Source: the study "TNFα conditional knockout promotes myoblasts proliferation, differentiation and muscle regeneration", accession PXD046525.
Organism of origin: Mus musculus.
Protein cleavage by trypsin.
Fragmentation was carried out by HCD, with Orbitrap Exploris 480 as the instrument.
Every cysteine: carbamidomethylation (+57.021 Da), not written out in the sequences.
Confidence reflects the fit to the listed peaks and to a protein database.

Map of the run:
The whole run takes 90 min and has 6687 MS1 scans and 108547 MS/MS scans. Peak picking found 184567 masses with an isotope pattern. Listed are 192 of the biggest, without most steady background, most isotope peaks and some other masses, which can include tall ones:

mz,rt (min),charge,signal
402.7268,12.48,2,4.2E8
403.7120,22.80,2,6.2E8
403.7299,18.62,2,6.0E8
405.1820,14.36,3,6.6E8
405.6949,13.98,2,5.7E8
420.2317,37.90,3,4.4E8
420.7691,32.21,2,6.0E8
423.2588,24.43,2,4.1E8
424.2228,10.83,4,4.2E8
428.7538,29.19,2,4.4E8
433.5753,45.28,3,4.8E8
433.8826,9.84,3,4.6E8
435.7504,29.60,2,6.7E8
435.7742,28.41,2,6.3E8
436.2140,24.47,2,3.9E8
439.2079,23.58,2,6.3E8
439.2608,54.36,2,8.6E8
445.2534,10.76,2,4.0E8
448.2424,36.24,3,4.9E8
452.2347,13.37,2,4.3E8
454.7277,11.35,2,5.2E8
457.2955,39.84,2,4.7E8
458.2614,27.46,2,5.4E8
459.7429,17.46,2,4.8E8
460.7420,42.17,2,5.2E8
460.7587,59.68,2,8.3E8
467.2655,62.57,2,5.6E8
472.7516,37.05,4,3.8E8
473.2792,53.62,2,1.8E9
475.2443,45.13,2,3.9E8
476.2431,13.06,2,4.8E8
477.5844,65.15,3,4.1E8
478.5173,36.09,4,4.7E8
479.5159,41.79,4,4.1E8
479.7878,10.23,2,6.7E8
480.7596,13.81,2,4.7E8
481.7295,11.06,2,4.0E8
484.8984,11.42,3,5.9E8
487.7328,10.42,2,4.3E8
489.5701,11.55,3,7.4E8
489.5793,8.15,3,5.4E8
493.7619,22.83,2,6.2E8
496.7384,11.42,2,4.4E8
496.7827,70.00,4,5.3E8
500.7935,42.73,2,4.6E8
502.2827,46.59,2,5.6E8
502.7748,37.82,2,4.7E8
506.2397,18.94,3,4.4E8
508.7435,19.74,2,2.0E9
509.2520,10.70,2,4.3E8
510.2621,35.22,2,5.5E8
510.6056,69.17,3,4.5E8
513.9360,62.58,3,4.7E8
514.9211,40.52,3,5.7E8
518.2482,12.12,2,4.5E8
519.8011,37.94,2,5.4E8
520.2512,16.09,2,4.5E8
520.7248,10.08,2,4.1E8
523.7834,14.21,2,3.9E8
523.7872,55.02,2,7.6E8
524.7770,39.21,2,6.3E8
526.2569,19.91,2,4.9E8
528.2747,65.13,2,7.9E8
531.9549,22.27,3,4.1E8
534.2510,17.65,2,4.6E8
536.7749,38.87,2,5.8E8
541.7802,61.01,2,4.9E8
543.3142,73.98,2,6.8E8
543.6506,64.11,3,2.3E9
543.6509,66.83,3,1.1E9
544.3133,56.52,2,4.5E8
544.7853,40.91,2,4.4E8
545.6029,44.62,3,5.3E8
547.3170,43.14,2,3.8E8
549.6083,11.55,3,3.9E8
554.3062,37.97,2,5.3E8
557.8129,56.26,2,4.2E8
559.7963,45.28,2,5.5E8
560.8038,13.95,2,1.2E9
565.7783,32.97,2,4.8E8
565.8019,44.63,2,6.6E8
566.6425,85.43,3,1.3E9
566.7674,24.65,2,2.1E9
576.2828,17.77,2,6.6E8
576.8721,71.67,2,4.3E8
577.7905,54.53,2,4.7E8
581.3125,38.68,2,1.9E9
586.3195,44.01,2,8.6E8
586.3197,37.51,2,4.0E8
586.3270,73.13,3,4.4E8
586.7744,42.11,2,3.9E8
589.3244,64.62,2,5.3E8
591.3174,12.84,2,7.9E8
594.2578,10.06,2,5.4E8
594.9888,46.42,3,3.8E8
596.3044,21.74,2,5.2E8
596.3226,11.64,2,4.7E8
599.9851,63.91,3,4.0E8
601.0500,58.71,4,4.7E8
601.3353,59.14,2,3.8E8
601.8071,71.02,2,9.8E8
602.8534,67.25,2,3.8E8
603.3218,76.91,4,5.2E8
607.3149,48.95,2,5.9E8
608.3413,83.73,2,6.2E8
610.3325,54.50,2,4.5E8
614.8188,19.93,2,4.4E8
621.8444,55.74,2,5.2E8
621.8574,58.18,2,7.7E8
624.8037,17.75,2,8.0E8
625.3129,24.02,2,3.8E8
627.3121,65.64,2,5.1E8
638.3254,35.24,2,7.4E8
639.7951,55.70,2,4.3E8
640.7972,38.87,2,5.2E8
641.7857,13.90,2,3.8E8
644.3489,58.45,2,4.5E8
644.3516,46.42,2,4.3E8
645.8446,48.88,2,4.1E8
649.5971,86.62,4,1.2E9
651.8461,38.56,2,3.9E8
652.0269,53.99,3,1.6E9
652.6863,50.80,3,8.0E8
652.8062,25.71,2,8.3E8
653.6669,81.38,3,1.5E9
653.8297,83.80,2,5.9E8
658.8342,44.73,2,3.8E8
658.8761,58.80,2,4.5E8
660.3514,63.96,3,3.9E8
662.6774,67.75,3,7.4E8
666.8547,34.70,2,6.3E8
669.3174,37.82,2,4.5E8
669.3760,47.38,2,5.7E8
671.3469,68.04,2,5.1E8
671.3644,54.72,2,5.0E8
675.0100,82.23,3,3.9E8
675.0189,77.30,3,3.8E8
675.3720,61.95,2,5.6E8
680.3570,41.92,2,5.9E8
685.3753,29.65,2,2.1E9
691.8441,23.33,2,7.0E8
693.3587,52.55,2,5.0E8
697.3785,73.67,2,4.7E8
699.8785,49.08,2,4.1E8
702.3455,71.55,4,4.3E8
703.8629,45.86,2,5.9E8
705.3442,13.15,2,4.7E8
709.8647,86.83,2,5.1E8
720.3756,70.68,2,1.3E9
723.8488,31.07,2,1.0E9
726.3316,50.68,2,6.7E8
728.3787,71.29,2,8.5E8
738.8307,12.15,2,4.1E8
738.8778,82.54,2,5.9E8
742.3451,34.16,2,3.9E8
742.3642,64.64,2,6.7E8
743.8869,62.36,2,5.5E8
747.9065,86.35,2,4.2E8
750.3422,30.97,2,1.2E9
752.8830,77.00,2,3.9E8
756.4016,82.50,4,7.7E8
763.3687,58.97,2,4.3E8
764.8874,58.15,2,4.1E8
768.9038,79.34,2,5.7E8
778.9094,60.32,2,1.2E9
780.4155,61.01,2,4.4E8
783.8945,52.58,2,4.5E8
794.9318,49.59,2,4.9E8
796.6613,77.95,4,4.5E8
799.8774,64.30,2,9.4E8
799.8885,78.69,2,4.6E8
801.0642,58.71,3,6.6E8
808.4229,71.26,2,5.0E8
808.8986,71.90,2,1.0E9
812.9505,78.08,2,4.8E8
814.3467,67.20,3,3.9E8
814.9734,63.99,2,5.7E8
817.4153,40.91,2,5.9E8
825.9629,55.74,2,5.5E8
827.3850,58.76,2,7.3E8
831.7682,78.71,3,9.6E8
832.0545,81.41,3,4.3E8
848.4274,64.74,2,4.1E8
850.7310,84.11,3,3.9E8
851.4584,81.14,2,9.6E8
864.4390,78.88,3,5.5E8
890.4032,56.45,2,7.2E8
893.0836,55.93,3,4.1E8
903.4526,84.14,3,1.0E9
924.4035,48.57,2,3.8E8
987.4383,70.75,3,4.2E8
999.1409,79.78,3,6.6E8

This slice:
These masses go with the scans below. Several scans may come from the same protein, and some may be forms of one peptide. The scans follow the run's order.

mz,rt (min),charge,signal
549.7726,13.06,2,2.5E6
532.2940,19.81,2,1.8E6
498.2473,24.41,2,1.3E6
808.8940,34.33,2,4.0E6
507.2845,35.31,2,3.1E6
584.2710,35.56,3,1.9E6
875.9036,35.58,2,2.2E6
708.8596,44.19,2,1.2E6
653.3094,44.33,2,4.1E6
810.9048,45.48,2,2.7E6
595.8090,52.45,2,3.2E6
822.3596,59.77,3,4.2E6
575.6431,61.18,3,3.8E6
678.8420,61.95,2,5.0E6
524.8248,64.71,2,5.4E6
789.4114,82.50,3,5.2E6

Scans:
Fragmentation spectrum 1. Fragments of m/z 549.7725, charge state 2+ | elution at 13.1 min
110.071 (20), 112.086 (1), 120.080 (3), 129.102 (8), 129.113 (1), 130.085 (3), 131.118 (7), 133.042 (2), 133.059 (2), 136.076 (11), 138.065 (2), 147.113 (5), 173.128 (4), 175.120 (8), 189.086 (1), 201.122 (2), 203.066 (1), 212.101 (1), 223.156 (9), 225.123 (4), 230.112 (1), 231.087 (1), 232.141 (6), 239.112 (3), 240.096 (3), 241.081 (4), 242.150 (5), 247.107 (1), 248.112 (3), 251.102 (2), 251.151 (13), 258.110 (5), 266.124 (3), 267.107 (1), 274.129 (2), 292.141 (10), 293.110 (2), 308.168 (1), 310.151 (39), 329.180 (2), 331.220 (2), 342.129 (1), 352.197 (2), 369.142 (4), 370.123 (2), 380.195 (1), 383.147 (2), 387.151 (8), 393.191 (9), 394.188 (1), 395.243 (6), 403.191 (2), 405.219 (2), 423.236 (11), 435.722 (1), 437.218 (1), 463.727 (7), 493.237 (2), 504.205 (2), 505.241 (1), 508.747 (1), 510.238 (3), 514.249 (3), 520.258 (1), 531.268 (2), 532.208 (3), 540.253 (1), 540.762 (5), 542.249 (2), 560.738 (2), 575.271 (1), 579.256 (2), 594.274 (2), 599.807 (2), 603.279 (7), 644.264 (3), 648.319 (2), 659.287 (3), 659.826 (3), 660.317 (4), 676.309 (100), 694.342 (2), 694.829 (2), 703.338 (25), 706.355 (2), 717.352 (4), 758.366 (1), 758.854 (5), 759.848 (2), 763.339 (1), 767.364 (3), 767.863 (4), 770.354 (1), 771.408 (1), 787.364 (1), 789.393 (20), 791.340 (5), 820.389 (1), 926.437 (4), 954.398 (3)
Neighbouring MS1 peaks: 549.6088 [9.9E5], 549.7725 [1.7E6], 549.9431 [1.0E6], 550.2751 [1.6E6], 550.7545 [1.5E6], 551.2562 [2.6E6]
Labelled peaks:
mz,ion
175.120,y1 +R
393.191,y3 +SM
579.256,y5 +AD
676.309,y6 +P
789.393,y7 +L
463.727,y8^2 +H
514.249,y9^2 +T
310.151,b3 +ATH
423.236,b4 +L
706.355,b7 +PAD
659.287,y6-NH3
292.141,b3-H2O
405.219,b4-H2O
395.243,a4
540.762,prec-H2O^2
203.066,DS internal
223.156,HL-CO internal
239.112,TH internal
251.151,HL internal
352.197,THL internal
110.071,imm H
112.086,imm R-NH3
129.113,imm R
Matches:
#1 ATHLPADSMR | 0.99

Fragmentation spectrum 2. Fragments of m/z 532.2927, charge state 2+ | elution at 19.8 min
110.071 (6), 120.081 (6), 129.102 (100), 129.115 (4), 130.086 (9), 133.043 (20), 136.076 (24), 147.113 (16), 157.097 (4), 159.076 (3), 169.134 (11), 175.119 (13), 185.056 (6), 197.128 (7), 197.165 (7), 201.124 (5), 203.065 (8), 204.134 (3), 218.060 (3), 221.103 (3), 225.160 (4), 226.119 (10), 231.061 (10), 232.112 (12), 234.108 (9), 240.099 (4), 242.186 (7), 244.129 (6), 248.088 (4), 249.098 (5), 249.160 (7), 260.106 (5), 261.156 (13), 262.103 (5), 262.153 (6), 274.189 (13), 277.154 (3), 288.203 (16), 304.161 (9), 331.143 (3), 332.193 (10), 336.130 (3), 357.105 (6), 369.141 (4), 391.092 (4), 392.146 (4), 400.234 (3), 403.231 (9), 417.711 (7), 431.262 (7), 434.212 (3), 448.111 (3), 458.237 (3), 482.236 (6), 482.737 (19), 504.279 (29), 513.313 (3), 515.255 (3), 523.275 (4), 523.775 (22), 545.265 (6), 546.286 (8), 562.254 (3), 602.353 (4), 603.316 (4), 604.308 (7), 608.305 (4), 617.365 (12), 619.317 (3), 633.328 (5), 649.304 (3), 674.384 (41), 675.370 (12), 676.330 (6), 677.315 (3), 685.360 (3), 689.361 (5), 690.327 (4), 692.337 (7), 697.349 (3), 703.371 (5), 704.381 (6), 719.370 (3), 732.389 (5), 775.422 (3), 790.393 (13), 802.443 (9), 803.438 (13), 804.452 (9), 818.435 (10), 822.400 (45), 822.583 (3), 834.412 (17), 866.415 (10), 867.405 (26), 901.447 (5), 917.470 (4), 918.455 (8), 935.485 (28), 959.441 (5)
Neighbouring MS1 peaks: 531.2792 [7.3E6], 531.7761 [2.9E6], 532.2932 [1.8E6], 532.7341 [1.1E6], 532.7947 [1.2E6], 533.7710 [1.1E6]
Labelled peaks:
mz,ion
147.113,y1 +K
261.156,y2 +N
332.193,y3 +A
431.262,y4 +V
546.286,y5 +D
822.400,y7 +FE
935.485,y8 +L
242.186,b2 +KL
633.328,b5 +FED
732.389,b6 +V
803.438,b7 +A
917.470,b8 +N
129.102,y1-H2O
130.086,y1-NH3
244.129,y2-NH3
918.455,y8-NH3
225.160,b2-NH3
523.775,prec-NH3^2
392.146,FED internal
120.081,imm F
Matches:
#1 KLFEDVANK | 0.99

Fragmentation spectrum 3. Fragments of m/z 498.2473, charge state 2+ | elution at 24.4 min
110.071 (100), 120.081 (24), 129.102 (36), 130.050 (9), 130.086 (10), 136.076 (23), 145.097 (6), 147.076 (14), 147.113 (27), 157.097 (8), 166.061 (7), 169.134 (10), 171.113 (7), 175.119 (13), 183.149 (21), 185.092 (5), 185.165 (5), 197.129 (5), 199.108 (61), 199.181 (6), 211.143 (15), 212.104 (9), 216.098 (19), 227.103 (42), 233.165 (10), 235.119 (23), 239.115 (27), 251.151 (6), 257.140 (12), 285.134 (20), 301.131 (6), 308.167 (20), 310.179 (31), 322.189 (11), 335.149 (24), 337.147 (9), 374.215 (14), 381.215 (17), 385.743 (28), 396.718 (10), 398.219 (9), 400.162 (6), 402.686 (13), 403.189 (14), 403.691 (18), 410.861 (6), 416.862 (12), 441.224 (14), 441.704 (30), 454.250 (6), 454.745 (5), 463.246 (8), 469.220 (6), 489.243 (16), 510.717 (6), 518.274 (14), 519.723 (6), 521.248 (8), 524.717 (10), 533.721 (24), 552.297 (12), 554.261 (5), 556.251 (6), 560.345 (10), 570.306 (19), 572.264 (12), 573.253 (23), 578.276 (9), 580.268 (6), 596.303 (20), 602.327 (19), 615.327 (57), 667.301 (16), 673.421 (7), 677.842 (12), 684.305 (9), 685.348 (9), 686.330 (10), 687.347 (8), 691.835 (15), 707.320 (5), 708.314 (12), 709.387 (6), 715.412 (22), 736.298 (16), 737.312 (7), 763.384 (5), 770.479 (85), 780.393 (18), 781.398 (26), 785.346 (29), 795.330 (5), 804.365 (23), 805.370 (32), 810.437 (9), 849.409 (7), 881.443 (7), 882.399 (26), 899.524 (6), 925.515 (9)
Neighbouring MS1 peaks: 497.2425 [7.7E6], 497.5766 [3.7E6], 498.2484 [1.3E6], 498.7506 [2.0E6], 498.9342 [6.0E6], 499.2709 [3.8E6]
Labelled peaks:
mz,ion
147.113,y1 +K
310.179,y2 +Y
556.251,y4 +MD
684.305,y5 +Q
785.346,y6 +T
882.399,y7 +P
441.704,y7^2
211.143,b2 +LP
686.330,b6
129.102,y1-H2O
130.086,y1-NH3
554.261,b5-NH3
183.149,a2
489.243,prec-H2O^2
136.076,imm Y
Matches:
#1 LPTQMDYK | 0.99

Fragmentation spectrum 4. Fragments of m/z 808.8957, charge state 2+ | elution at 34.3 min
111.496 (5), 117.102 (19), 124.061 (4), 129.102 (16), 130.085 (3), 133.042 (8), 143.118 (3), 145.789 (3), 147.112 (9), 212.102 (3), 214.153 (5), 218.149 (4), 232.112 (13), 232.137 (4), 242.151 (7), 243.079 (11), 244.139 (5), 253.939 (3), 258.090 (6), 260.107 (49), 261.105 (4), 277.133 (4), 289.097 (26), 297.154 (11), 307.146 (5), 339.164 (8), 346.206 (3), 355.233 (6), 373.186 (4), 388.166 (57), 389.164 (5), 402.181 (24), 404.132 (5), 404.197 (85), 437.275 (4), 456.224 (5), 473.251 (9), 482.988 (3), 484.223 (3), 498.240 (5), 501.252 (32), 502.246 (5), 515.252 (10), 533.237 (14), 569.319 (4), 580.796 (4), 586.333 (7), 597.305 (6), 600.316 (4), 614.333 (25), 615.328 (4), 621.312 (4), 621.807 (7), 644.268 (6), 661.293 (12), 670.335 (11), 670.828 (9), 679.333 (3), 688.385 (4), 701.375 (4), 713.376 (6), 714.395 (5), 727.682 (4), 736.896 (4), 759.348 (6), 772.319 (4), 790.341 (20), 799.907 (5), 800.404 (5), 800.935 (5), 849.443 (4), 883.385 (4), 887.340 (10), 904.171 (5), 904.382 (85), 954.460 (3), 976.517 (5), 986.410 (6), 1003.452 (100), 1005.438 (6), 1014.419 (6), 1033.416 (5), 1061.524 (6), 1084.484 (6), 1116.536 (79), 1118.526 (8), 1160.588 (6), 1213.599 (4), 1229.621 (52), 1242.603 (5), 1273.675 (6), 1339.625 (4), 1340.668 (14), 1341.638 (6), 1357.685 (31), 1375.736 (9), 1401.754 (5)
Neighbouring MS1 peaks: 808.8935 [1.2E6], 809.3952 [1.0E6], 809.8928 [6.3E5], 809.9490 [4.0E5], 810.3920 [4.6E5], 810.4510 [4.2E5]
Labelled peaks:
mz,ion
147.112,y1 +K
307.146,y2 +C
404.197,y3 +P
533.237,y4 +E
661.293,y5 +Q
790.341,y6 +E
904.382,y7 +N
1003.452,y8 +V
1116.536,y9 +L
1229.621,y10 +L
1357.685,y11 +Q
679.333,y11^2
759.348,y12^2 +C
260.107,b2 +VC
388.166,b3 +Q
501.252,b4 +L
614.333,b5 +L
1213.599,b10
129.102,y1-H2O
130.085,y1-NH3
644.268,y5-NH3
772.319,y6-H2O
986.410,y8-NH3
1340.668,y11-NH3
670.335,y11-H2O^2
670.828,y11-NH3^2
484.223,b4-NH3
597.305,b5-NH3
232.112,a2
473.251,a4
214.153,QL-CO internal
242.151,QL internal
258.090,PC internal
289.097,CQ internal
355.233,QLL internal
402.181,CQL internal
133.042,imm C(cam)
Matches:
#1 VCQLLVNEQEPCK | 0.99

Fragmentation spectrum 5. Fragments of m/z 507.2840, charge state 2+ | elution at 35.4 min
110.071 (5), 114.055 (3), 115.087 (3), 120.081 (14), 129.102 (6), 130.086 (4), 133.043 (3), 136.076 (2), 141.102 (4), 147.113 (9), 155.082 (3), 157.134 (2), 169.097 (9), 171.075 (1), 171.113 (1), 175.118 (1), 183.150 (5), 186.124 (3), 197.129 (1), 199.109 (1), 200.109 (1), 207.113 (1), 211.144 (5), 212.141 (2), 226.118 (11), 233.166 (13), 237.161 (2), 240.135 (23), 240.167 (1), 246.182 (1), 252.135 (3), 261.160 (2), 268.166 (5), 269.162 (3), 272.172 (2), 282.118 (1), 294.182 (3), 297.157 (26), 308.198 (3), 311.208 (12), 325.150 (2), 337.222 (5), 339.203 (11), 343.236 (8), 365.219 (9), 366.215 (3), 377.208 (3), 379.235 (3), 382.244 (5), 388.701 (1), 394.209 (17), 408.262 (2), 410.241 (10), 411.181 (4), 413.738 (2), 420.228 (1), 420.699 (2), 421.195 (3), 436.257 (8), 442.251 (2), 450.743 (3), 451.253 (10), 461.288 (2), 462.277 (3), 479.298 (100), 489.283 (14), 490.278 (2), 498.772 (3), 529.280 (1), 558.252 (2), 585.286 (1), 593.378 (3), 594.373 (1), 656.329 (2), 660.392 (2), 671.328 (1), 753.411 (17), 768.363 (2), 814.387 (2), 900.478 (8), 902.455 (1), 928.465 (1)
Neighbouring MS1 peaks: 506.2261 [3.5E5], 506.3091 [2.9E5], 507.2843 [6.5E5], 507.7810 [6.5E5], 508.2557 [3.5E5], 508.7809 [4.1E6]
Labelled peaks:
mz,ion
147.113,y1 +K
246.182,y2 +V
343.236,y3 +P
593.378,y5 +LH
753.411,y6 +C
377.208,y6^2
900.478,y7 +F
450.743,y7^2
261.160,b2 +LF
421.195,b3 +C
671.328,b5 +LH
129.102,y1-H2O
130.086,y1-NH3
233.166,a2
498.772,prec-NH3^2
110.071,imm H
120.081,imm F
133.043,imm C(cam)
Matches:
#1 LFCLHPVK | 0.99

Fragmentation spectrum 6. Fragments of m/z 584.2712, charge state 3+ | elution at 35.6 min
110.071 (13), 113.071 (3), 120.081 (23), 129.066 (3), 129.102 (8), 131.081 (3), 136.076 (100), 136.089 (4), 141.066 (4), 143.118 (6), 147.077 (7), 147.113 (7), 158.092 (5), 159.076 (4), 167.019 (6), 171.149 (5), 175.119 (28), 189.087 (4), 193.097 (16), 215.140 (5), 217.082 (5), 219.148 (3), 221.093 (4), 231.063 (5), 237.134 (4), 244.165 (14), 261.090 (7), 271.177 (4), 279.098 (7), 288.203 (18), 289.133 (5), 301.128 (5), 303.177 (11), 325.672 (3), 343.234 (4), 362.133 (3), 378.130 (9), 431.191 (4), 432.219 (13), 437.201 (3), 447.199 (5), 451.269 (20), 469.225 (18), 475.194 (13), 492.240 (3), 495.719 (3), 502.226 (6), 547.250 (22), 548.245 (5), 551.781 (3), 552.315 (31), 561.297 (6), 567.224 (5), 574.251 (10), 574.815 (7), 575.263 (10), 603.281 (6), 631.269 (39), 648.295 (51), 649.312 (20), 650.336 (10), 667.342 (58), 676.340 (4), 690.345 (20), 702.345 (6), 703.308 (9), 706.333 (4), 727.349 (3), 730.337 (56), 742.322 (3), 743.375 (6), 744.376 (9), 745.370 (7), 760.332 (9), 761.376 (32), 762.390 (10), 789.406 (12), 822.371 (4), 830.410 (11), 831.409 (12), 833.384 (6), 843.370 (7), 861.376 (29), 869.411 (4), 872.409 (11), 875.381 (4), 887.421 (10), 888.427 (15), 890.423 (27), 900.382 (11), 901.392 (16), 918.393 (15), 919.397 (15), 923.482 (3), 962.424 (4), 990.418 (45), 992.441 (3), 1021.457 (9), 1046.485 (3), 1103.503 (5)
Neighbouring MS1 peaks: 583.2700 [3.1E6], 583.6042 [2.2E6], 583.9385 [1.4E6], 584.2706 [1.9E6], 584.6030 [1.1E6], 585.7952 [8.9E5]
Labelled peaks:
mz,ion
175.119,y1 +R
303.177,y2 +Q
432.219,y3 +E
547.250,y4 +D
648.295,y5 +T
761.376,y6 +L
890.423,y7 +E
1021.457,y8 +M
502.226,b4
631.269,b5 +E
730.337,b6 +V
861.376,b7 +M
431.191,b7^2
990.418,b8 +E
495.719,b8^2
1103.503,b9 +L
158.092,y1-NH3
743.375,y6-H2O
872.409,y7-H2O
437.201,y7-NH3^2
843.370,b7-H2O
702.345,a6
833.384,a7
962.424,a8
Matches:
#1 DRTEEVMELTDEQR | 0.99
Probable second peptide in the scan: SSYHVEGTGYDTYLR, charge 3, m/z 583.27; its peaks: y2 288.203, y3 451.269, b4 475.194, y4 552.315, y5 667.342, b6 703.308, y7 887.421, b9 918.393

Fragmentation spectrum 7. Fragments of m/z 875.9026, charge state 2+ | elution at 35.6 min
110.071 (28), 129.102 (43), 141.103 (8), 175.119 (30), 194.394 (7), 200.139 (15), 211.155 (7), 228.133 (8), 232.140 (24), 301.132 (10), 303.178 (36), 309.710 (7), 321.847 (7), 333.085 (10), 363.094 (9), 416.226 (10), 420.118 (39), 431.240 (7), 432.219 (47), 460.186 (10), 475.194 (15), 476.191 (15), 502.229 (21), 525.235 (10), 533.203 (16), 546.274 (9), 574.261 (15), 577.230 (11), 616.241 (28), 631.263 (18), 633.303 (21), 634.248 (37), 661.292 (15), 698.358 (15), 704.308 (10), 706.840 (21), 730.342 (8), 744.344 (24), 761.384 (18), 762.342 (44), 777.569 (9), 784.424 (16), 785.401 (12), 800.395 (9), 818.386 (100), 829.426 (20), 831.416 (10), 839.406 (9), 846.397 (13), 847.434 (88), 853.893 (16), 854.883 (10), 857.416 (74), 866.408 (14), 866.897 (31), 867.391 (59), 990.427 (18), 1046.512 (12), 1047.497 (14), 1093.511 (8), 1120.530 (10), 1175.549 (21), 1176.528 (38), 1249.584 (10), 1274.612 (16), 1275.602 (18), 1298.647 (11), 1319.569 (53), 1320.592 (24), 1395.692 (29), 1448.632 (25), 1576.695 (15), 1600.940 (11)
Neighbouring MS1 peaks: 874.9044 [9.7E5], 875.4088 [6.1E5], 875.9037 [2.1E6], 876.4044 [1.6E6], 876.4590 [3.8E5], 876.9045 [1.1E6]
Same neutral mass as scan 6, in a different charge state and at about the same time. Recurring here: scan 6's b4, b5, b6, b8, y1, y2, y3 and y6.
Labelled peaks:
mz,ion
175.119,y1 +R
303.178,y2 +Q
432.219,y3 +E
761.384,y6 +LTD
1120.530,y9 +VME
1249.584,y10 +E
818.386,y13^2 +RTE
502.229,b4
631.263,b5 +E
730.342,b6 +V
990.427,b8 +ME
1319.569,b11 +LTD
1448.632,b12 +E
1576.695,b13 +Q
744.344,y6-NH3
866.897,prec-H2O^2
867.391,prec-NH3^2
Matches:
#1 DRTEEVMELTDEQR | 0.99

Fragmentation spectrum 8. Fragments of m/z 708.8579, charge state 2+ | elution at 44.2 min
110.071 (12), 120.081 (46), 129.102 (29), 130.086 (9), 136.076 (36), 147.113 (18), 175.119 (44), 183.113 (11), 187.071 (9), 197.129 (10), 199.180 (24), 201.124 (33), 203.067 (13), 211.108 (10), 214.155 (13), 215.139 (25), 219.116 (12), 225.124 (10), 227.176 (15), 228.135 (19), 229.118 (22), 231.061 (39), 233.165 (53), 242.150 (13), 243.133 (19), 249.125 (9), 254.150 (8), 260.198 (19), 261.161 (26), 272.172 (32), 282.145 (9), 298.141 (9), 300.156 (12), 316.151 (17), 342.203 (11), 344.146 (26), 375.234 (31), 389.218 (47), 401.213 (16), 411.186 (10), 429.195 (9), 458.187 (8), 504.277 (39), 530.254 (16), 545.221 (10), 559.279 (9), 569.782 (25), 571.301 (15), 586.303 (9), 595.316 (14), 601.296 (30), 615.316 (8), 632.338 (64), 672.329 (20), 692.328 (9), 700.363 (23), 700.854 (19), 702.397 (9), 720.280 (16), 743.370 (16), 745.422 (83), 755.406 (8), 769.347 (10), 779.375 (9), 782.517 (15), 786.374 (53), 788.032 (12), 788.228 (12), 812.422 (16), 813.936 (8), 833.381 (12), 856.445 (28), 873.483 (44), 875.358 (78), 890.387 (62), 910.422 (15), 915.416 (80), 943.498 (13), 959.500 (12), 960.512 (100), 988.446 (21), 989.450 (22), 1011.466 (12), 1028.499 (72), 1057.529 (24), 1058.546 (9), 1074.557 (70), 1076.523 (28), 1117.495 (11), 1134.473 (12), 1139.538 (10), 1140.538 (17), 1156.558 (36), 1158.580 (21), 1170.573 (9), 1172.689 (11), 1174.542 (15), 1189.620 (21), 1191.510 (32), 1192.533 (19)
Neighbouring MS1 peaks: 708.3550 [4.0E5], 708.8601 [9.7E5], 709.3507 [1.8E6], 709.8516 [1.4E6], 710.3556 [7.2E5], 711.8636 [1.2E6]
Labelled peaks:
mz,ion
175.119,y1 +R
272.172,y2 +P
401.213,y3 +E
530.254,y4 +E
601.296,y5 +A
672.329,y6 +A
786.374,y7 +N
915.416,y8 +E
1028.499,y9 +I
1156.558,y10 +Q
261.161,b2 +FL
389.218,b3 +Q
769.347,y7-NH3
1011.466,y9-NH3
1139.538,y10-NH3
569.782,y10-H2O^2
233.165,a2
120.081,imm F
Matches:
#1 FLQIENAAEEPR | 0.99

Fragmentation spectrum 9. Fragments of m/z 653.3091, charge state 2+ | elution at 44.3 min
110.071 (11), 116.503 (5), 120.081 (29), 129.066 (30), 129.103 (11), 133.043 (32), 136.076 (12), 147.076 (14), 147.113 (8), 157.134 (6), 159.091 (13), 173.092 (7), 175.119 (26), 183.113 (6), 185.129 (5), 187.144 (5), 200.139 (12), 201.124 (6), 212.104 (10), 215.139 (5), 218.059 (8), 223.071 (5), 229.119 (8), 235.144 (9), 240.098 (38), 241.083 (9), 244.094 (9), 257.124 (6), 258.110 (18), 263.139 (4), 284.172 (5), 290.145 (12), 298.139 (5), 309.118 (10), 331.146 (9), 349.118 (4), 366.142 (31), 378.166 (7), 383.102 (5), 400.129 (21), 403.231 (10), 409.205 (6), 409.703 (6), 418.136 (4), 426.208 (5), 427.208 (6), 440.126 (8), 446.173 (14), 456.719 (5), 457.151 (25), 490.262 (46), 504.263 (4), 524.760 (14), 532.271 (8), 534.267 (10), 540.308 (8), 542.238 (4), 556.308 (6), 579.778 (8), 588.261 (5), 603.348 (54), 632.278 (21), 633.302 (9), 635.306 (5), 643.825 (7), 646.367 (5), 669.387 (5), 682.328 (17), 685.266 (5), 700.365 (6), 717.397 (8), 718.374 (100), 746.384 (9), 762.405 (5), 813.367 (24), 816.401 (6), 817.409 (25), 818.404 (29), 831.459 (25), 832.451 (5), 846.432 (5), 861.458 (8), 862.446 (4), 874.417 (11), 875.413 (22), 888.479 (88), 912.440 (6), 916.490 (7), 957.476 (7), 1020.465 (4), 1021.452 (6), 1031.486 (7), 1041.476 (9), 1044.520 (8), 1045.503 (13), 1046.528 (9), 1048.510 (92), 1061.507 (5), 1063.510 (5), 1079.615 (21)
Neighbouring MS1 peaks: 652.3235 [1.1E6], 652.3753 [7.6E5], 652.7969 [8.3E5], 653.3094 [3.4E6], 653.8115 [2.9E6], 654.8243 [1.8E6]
Labelled peaks:
mz,ion
175.119,y1 +R
290.145,y2 +D
403.231,y3 +I
490.262,y4 +S
603.348,y5 +L
718.374,y6 +D
831.459,y7 +L
888.479,y8 +G
1048.510,y9 +C
524.760,y9^2
258.110,b2 +EQ
418.136,b3 +C
700.365,y6-H2O
1031.486,y9-NH3
579.778,y10-H2O^2
240.098,b2-H2O
241.083,b2-NH3
400.129,b3-H2O
457.151,b4-H2O
685.266,b6-H2O
183.113,LS-H2O internal
201.124,LS internal
218.059,CG internal
229.119,LD internal
331.146,CGL internal
446.173,CGLD internal
133.043,imm C(cam)
Matches:
#1 EQCGLDLSIDR | 0.99

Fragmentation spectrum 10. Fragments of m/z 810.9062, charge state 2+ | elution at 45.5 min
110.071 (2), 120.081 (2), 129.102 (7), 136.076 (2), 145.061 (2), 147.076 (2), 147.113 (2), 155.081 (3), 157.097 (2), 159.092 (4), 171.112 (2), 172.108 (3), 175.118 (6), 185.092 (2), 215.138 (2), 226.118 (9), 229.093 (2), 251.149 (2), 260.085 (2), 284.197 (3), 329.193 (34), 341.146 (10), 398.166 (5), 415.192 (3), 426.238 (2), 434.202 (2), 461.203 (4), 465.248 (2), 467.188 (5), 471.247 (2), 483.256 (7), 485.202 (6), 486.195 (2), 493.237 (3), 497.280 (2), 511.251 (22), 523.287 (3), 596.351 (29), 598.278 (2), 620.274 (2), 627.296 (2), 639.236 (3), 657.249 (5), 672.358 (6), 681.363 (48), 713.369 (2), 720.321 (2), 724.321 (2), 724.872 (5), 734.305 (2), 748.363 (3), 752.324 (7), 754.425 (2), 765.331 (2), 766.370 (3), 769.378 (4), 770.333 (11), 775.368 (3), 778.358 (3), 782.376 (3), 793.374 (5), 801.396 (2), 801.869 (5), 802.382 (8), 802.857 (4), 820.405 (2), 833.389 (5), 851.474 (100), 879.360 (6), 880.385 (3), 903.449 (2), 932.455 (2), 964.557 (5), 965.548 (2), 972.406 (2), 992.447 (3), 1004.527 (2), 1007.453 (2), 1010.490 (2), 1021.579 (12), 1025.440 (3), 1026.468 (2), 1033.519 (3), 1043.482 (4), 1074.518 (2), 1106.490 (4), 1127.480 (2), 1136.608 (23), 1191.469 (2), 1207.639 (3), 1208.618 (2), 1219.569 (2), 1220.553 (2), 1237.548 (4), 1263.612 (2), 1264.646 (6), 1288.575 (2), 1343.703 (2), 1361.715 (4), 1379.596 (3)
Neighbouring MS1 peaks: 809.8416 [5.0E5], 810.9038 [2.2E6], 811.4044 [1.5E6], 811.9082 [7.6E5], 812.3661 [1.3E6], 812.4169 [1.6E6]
Labelled peaks:
mz,ion
175.118,y1 +R
329.193,y3 +PG
596.351,y6 +PGI
754.425,y8 +GT
851.474,y9 +P
426.238,y9^2
964.557,y10 +I
1021.579,y11 +G
1136.608,y12 +N[Deamidated]
1207.639,y13 +A
1264.646,y14 +G
1361.715,y15 +P
681.363,y15^2
724.872,y16^2 +S
260.085,b3 +DGS
485.202,b6 +PGA
657.249,b8 +N[Deamidated]G
770.333,b9 +I
1025.440,b12 +PGT
1343.703,y15-H2O
672.358,y15-H2O^2
467.188,b6-H2O
639.236,b8-H2O
752.324,b9-H2O
1007.453,b12-H2O
145.061,a2
802.382,prec-NH3^2
155.081,PG internal
157.097,SP-CO internal
171.112,GI internal
185.092,SP internal
226.118,PGA internal
341.146,PGAN[Deamidated] internal
398.166,PGAN[Deamidated]G internal
511.251,PGAN[Deamidated]GI internal
523.287,PGTPGI internal
Matches:
#1 DGSPGAN[Deamidated]GIPGTPGIPGR | 0.99

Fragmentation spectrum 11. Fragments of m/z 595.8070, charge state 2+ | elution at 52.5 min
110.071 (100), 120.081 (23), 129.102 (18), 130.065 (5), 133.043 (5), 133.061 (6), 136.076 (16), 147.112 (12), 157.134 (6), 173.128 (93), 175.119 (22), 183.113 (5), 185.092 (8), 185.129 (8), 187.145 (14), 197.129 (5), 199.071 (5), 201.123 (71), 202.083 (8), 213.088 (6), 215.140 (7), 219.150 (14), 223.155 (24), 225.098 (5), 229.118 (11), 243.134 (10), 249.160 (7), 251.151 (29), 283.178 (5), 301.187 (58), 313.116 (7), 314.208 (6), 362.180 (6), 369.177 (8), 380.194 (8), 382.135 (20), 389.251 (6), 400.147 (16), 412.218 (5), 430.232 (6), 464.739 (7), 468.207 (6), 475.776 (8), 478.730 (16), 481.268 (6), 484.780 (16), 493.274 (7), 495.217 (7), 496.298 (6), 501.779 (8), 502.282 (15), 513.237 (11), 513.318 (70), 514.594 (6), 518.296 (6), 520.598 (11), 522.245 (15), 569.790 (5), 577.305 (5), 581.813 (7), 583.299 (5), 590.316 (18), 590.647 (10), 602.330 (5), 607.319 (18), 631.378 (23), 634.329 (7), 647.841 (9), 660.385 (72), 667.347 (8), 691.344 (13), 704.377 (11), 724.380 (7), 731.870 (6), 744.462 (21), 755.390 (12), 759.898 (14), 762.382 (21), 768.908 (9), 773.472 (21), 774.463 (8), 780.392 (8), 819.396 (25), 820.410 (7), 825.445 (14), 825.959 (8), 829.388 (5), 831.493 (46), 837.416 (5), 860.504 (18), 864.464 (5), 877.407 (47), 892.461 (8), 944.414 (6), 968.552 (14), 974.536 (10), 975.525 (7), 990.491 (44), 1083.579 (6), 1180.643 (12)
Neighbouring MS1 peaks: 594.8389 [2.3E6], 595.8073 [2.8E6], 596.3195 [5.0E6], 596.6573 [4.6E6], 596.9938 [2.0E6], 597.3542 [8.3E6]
Labelled peaks:
mz,ion
147.112,y1 +K
301.187,y3 +PG
430.232,y4 +E
577.305,y5 +F
691.344,y6 +N
762.382,y7 +A
877.407,y8 +D
990.491,y9 +L
201.123,b2 +SL
314.208,b3 +L
129.102,y1-H2O
283.178,y3-H2O
412.218,y4-H2O
183.113,b2-H2O
173.128,a2
120.081,imm F
Matches:
#1 SLLDANFEPGK | 0.99
Probable second peptide in the scan: HLEINPDHSIIETLR, charge 3, m/z 596.32; its peaks: y1 175.119, b2 251.151, b3 380.194, y3 389.251, b4 493.274, y4 518.296, b5 607.319, y5 631.378, b6 704.377, y6 744.462, b7 819.396, y7 831.493, y8 968.552, y9 1083.579

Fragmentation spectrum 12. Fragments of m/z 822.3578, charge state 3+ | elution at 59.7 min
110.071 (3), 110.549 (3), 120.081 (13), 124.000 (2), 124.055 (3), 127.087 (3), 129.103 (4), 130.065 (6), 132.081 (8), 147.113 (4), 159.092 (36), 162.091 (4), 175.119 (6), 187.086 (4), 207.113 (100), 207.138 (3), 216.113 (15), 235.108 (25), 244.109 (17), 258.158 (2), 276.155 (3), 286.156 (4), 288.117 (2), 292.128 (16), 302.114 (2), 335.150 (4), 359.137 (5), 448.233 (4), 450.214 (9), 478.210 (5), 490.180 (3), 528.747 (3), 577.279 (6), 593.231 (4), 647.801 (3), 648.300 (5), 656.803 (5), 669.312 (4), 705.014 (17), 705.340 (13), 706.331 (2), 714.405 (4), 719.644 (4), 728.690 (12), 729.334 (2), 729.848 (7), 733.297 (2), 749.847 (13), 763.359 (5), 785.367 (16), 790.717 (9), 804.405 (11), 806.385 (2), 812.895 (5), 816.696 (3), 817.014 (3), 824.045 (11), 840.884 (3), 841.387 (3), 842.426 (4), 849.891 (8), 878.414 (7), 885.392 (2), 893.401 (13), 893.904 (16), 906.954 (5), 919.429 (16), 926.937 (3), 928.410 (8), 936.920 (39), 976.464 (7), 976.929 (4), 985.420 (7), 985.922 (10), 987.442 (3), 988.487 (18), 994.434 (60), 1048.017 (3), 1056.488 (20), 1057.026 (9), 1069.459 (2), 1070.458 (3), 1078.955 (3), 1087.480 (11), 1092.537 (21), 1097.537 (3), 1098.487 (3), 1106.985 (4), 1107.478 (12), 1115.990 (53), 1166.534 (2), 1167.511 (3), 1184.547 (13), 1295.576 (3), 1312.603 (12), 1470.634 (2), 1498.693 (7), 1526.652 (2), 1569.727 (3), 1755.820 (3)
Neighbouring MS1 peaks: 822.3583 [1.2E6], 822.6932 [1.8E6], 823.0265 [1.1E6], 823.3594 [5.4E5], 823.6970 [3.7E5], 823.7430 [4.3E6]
Labelled peaks:
mz,ion
175.119,y1 +R
335.150,y2 +C
448.233,y3 +L
577.279,y4 +E
705.340,y5 +Q
804.405,y6 +V
919.429,y7 +D
1056.488,y8 +H
528.747,y8^2
1184.547,y9 +Q
1312.603,y10 +Q
656.803,y10^2
1498.693,y11 +W
749.847,y11^2
1569.727,y12 +A
785.367,y12^2
849.891,y13^2 +E
893.401,y14^2 +S
936.920,y15^2 +S
994.434,y16^2 +D
1087.480,y17^2 +W
1115.990,y18^2 +G
235.108,b2 +SF
292.128,b3 +G
478.210,b4 +W
593.231,b5 +D
1166.534,y9-H2O
1167.511,y9-NH3
1295.576,y10-NH3
647.801,y10-H2O^2
648.300,y10-NH3^2
840.884,y13-H2O^2
841.387,y13-NH3^2
928.410,y15-NH3^2
985.420,y16-H2O^2
985.922,y16-NH3^2
1078.955,y17-NH3^2
1106.985,y18-H2O^2
1107.478,y18-NH3^2
207.113,a2
450.214,a4
816.696,prec-NH3^3
216.113,GW-CO internal
244.109,GW internal
288.117,SEA internal
302.114,WD internal
359.137,GWD internal
110.071,imm H
120.081,imm F
159.092,imm W
893.904,y14^2 isotope
Matches:
#1 SFGWDSSEAWQQHDVQELCR | 0.99

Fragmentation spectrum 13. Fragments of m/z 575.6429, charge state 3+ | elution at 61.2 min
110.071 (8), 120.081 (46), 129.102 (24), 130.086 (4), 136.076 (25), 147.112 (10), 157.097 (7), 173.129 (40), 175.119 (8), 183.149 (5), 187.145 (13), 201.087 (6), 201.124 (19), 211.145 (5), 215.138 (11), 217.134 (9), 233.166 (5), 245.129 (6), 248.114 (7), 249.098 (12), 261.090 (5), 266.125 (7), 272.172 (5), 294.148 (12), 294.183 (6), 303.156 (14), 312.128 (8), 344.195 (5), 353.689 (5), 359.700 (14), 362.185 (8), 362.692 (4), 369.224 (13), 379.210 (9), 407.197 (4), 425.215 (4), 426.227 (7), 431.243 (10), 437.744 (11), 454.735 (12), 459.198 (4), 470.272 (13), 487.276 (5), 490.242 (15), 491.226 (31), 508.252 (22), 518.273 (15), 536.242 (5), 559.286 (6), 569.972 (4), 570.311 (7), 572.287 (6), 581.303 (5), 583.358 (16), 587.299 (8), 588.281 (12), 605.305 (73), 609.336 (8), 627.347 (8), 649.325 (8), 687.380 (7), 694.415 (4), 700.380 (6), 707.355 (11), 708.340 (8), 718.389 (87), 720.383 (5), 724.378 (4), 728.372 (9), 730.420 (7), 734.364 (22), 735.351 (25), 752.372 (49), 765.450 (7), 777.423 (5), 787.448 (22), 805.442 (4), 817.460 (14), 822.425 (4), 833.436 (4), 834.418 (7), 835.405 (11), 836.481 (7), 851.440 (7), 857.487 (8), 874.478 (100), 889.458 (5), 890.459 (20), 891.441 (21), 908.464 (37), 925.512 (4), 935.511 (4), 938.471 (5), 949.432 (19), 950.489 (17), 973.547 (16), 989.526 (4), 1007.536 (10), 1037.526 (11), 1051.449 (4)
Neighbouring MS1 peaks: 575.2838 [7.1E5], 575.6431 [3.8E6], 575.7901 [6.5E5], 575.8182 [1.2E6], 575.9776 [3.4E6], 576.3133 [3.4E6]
Labelled peaks:
mz,ion
147.112,y1 +K
294.183,y2 +F
431.243,y3 +H
518.273,y4 +S
718.389,y6 +LS
359.700,y6^2
817.460,y7 +V
874.478,y8 +G
437.744,y8^2
973.547,y9 +V
487.276,y9^2
609.336,y11^2 +PF
266.125,b2 +QH
379.210,b3 +L
508.252,b4 +E
605.305,b5 +P
303.156,b5^2
752.372,b6 +F
851.440,b7 +V
426.227,b7^2
908.464,b8 +G
454.735,b8^2
1007.536,b9 +V
129.102,y1-H2O
130.086,y1-NH3
700.380,y6-H2O
248.114,b2-H2O
249.098,b2-NH3
362.185,b3-NH3
490.242,b4-H2O
491.226,b4-NH3
587.299,b5-H2O
588.281,b5-NH3
294.148,b5-H2O^2
734.364,b6-H2O
735.351,b6-NH3
833.436,b7-H2O
834.418,b7-NH3
890.459,b8-H2O
891.441,b8-NH3
989.526,b9-H2O
724.378,a6
569.972,prec-NH3^3
157.097,VG internal
217.134,PF-CO internal
245.129,PF internal
312.128,SSH internal
344.195,PFV internal
425.215,LSSH internal
459.198,SSHF internal
110.071,imm H
120.081,imm F
570.311,prec-NH3^3 isotope
Matches:
#1 QHLEPFVGVLSSHFK | 0.99
Probable second peptide in the scan: LSYGFLTPPR, charge 2, m/z 575.82; its peaks: y1 175.119, b2 201.124, y2 272.172, y3 369.224, y4 470.272, y5 583.358, y7 787.448

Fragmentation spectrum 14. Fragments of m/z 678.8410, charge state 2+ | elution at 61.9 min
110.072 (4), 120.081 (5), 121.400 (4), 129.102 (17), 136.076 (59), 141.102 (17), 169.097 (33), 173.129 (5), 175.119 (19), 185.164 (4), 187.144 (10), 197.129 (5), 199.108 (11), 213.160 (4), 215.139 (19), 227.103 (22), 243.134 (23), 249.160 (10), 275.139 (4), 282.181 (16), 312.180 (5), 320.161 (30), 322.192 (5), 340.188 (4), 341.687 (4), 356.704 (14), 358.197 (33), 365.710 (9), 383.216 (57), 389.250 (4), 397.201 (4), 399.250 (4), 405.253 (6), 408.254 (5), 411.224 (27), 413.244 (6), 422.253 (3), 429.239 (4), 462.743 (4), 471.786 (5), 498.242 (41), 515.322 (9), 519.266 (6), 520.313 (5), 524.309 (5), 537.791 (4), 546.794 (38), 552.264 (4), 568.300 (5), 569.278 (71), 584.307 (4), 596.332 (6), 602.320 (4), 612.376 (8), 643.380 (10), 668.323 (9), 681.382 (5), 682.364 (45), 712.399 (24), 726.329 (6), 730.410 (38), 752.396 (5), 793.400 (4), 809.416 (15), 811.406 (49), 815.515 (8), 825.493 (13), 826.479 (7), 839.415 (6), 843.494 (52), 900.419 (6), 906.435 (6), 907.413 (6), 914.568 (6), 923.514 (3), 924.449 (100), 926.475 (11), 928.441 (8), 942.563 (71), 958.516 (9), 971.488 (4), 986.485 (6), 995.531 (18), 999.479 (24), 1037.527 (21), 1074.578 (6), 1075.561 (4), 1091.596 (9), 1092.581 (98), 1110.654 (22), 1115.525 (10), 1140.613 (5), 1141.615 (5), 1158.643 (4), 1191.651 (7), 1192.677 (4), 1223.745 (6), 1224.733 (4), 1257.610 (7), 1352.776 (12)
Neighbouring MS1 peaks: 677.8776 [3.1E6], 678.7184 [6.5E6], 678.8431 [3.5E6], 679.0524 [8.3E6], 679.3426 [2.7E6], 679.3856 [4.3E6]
Labelled peaks:
mz,ion
175.119,y1 +R
389.250,y3 +LT
752.396,y6 +TFD
809.416,y7 +G
924.449,y8 +N[Deamidated]
1037.527,y9 +I
519.266,y9^2
1257.610,y11 +GY
320.161,b3 +VGY
906.435,y8-H2O
907.413,y8-NH3
129.102,a2
120.081,imm F
136.076,imm Y
Matches:
#1 VGYIN[Deamidated]GTFDLTR | 0.90

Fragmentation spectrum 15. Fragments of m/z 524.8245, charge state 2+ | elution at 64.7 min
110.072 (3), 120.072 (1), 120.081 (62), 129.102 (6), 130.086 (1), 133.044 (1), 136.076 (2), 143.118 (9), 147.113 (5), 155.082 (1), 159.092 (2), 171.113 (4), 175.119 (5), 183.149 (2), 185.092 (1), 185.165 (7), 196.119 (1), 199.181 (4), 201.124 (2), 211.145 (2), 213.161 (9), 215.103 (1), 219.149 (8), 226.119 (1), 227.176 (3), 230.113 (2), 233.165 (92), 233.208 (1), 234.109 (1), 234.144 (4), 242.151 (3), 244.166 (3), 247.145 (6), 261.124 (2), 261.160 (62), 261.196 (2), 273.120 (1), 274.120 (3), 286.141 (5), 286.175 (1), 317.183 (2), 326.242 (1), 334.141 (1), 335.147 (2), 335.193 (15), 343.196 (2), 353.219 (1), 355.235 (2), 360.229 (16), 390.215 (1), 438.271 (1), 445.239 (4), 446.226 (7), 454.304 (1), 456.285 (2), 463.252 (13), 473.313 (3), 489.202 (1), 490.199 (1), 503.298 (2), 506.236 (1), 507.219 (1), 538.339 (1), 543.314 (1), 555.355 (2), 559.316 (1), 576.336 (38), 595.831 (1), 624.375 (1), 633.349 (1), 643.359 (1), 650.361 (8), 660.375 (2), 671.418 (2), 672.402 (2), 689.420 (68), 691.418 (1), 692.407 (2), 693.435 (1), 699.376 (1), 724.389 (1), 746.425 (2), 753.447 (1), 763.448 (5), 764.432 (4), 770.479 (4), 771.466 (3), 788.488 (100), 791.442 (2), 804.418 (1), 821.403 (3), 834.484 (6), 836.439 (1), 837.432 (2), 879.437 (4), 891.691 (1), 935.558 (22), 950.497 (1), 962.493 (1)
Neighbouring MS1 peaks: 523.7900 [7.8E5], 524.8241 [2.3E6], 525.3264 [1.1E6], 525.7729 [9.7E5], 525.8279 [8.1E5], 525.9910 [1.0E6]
Labelled peaks:
mz,ion
147.113,y1 +K
234.144,y2 +S
335.193,y3 +T
463.252,y4 +Q
576.336,y5 +L
689.420,y6 +L
788.488,y7 +V
935.558,y8 +F
261.160,b2 +LF
360.229,b3 +V
473.313,b4 +L
129.102,y1-H2O
130.086,y1-NH3
317.183,y3-H2O
445.239,y4-H2O
446.226,y4-NH3
770.479,y7-H2O
771.466,y7-NH3
233.165,a2
185.165,VL-CO internal
199.181,LL-CO internal
213.161,VL internal
219.149,FV-CO internal
227.176,LL internal
230.113,QT internal
242.151,LQ internal
247.145,FV internal
326.242,VLL internal
343.196,LQT internal
355.235,LLQ internal
454.304,VLLQ internal
456.285,LLQT internal
120.081,imm F
Matches:
#1 LFVLLQTSK | 0.99
Probable second peptide in the scan: GDLLFLTNR, charge 2, m/z 524.79; its peaks: y1 175.119, b3 286.141, y4 503.298, y5 650.361, y6 763.448

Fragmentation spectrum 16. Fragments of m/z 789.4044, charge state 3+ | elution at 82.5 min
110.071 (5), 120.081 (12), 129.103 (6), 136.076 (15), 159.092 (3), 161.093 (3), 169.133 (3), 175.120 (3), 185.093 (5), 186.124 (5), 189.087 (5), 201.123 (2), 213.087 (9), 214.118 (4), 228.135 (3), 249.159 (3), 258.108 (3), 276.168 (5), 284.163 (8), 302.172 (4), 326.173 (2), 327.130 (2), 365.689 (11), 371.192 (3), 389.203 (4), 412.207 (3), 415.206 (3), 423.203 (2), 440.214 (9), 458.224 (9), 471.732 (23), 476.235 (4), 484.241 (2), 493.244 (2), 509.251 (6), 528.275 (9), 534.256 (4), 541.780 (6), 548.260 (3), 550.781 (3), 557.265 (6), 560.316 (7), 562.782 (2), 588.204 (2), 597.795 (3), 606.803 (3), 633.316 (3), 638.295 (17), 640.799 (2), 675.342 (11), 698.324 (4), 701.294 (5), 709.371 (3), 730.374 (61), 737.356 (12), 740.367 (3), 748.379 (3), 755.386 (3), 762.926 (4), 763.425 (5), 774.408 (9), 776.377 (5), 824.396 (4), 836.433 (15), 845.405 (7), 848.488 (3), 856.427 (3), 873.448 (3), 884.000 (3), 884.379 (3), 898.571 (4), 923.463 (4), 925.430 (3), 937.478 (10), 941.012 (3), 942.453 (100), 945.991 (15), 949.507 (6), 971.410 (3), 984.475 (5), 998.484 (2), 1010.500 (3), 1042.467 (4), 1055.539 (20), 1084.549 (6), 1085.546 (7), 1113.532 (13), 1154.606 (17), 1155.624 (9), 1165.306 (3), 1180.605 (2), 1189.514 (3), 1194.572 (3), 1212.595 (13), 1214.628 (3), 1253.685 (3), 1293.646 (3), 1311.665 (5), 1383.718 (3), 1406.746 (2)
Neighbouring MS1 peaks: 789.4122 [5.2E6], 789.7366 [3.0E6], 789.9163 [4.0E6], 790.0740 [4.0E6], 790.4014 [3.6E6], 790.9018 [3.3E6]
Labelled peaks:
mz,ion
175.120,y1 +R
276.168,y2 +T
534.256,y4 +EE
633.316,y5 +V
730.374,y6 +P
365.689,y6^2
845.405,y7 +D
423.203,y7^2
942.453,y8 +P
471.732,y8^2
1055.539,y9 +L
528.275,y9^2
1154.606,y10 +V
1253.685,y11 +V
945.991,y16^2
189.087,b2 +TS
302.172,b3 +L
389.203,b4 +S
476.235,b5 +S
856.427,b8 +PPW
984.475,b9 +Q
1113.532,b10 +E
1212.595,b11 +V
1311.665,b12 +V
925.430,y8-NH3
937.478,y16-NH3^2
284.163,b3-H2O
371.192,b4-H2O
458.224,b5-H2O
1194.572,b11-H2O
1293.646,b12-H2O
1406.746,b13-H2O
161.093,a2
185.093,SP internal
201.123,SL internal
213.087,PD internal
258.108,QE internal
326.173,LPD internal
509.251,PPWQ internal
638.295,PPWQE internal
159.092,imm W
Matches:
#1 TSLSSPPWQEVVLPDPVEETR | 0.99
Probable second peptide in the scan: YDGNHIPGSPLQFYVDAINSR, charge 3, m/z 788.39; its peaks: y5 560.316, y6 675.342, y7 774.408, y9 1084.549

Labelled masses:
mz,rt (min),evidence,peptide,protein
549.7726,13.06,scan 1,ATHLPADSMR,Usp47
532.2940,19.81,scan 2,KLFEDVANK,Usp47
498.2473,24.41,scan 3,LPTQMDYK,Spcs1
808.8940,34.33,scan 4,VCQLLVNEQEPCK,Usp47
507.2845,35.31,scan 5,LFCLHPVK,Usp47
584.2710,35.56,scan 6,DRTEEVMELTDEQR,Usp47
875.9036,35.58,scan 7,DRTEEVMELTDEQR,Usp47
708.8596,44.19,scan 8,FLQIENAAEEPR,Usp47
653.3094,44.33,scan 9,EQCGLDLSIDR,Usp47
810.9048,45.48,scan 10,DGSPGAN[Deamidated]GIPGTPGIPGR,Cthrc1
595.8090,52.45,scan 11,SLLDANFEPGK,Usp47
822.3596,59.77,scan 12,SFGWDSSEAWQQHDVQELCR,Usp47
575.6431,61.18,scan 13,QHLEPFVGVLSSHFK,Usp47
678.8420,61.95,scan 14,VGYIN[Deamidated]GTFDLTR,Usp47
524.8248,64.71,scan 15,LFVLLQTSK,Usp47
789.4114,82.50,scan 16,TSLSSPPWQEVVLPDPVEETR,Mrpl21

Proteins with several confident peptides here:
- Scans 1, 2, 4, 5, 6, 7, 8, 9, 11, 12, 13, 14 and 15: 12 peptides of Ubiquitin carboxyl-terminal hydrolase 47 (Usp47, Q8BY87). These scans cover residues 31-42, 72-92, 111-121, 239-247, 259-278, 611-618, 752-761, 1068-1082, 1128-1140, 1166-1176 and 1320-1333 of its 1376 residues.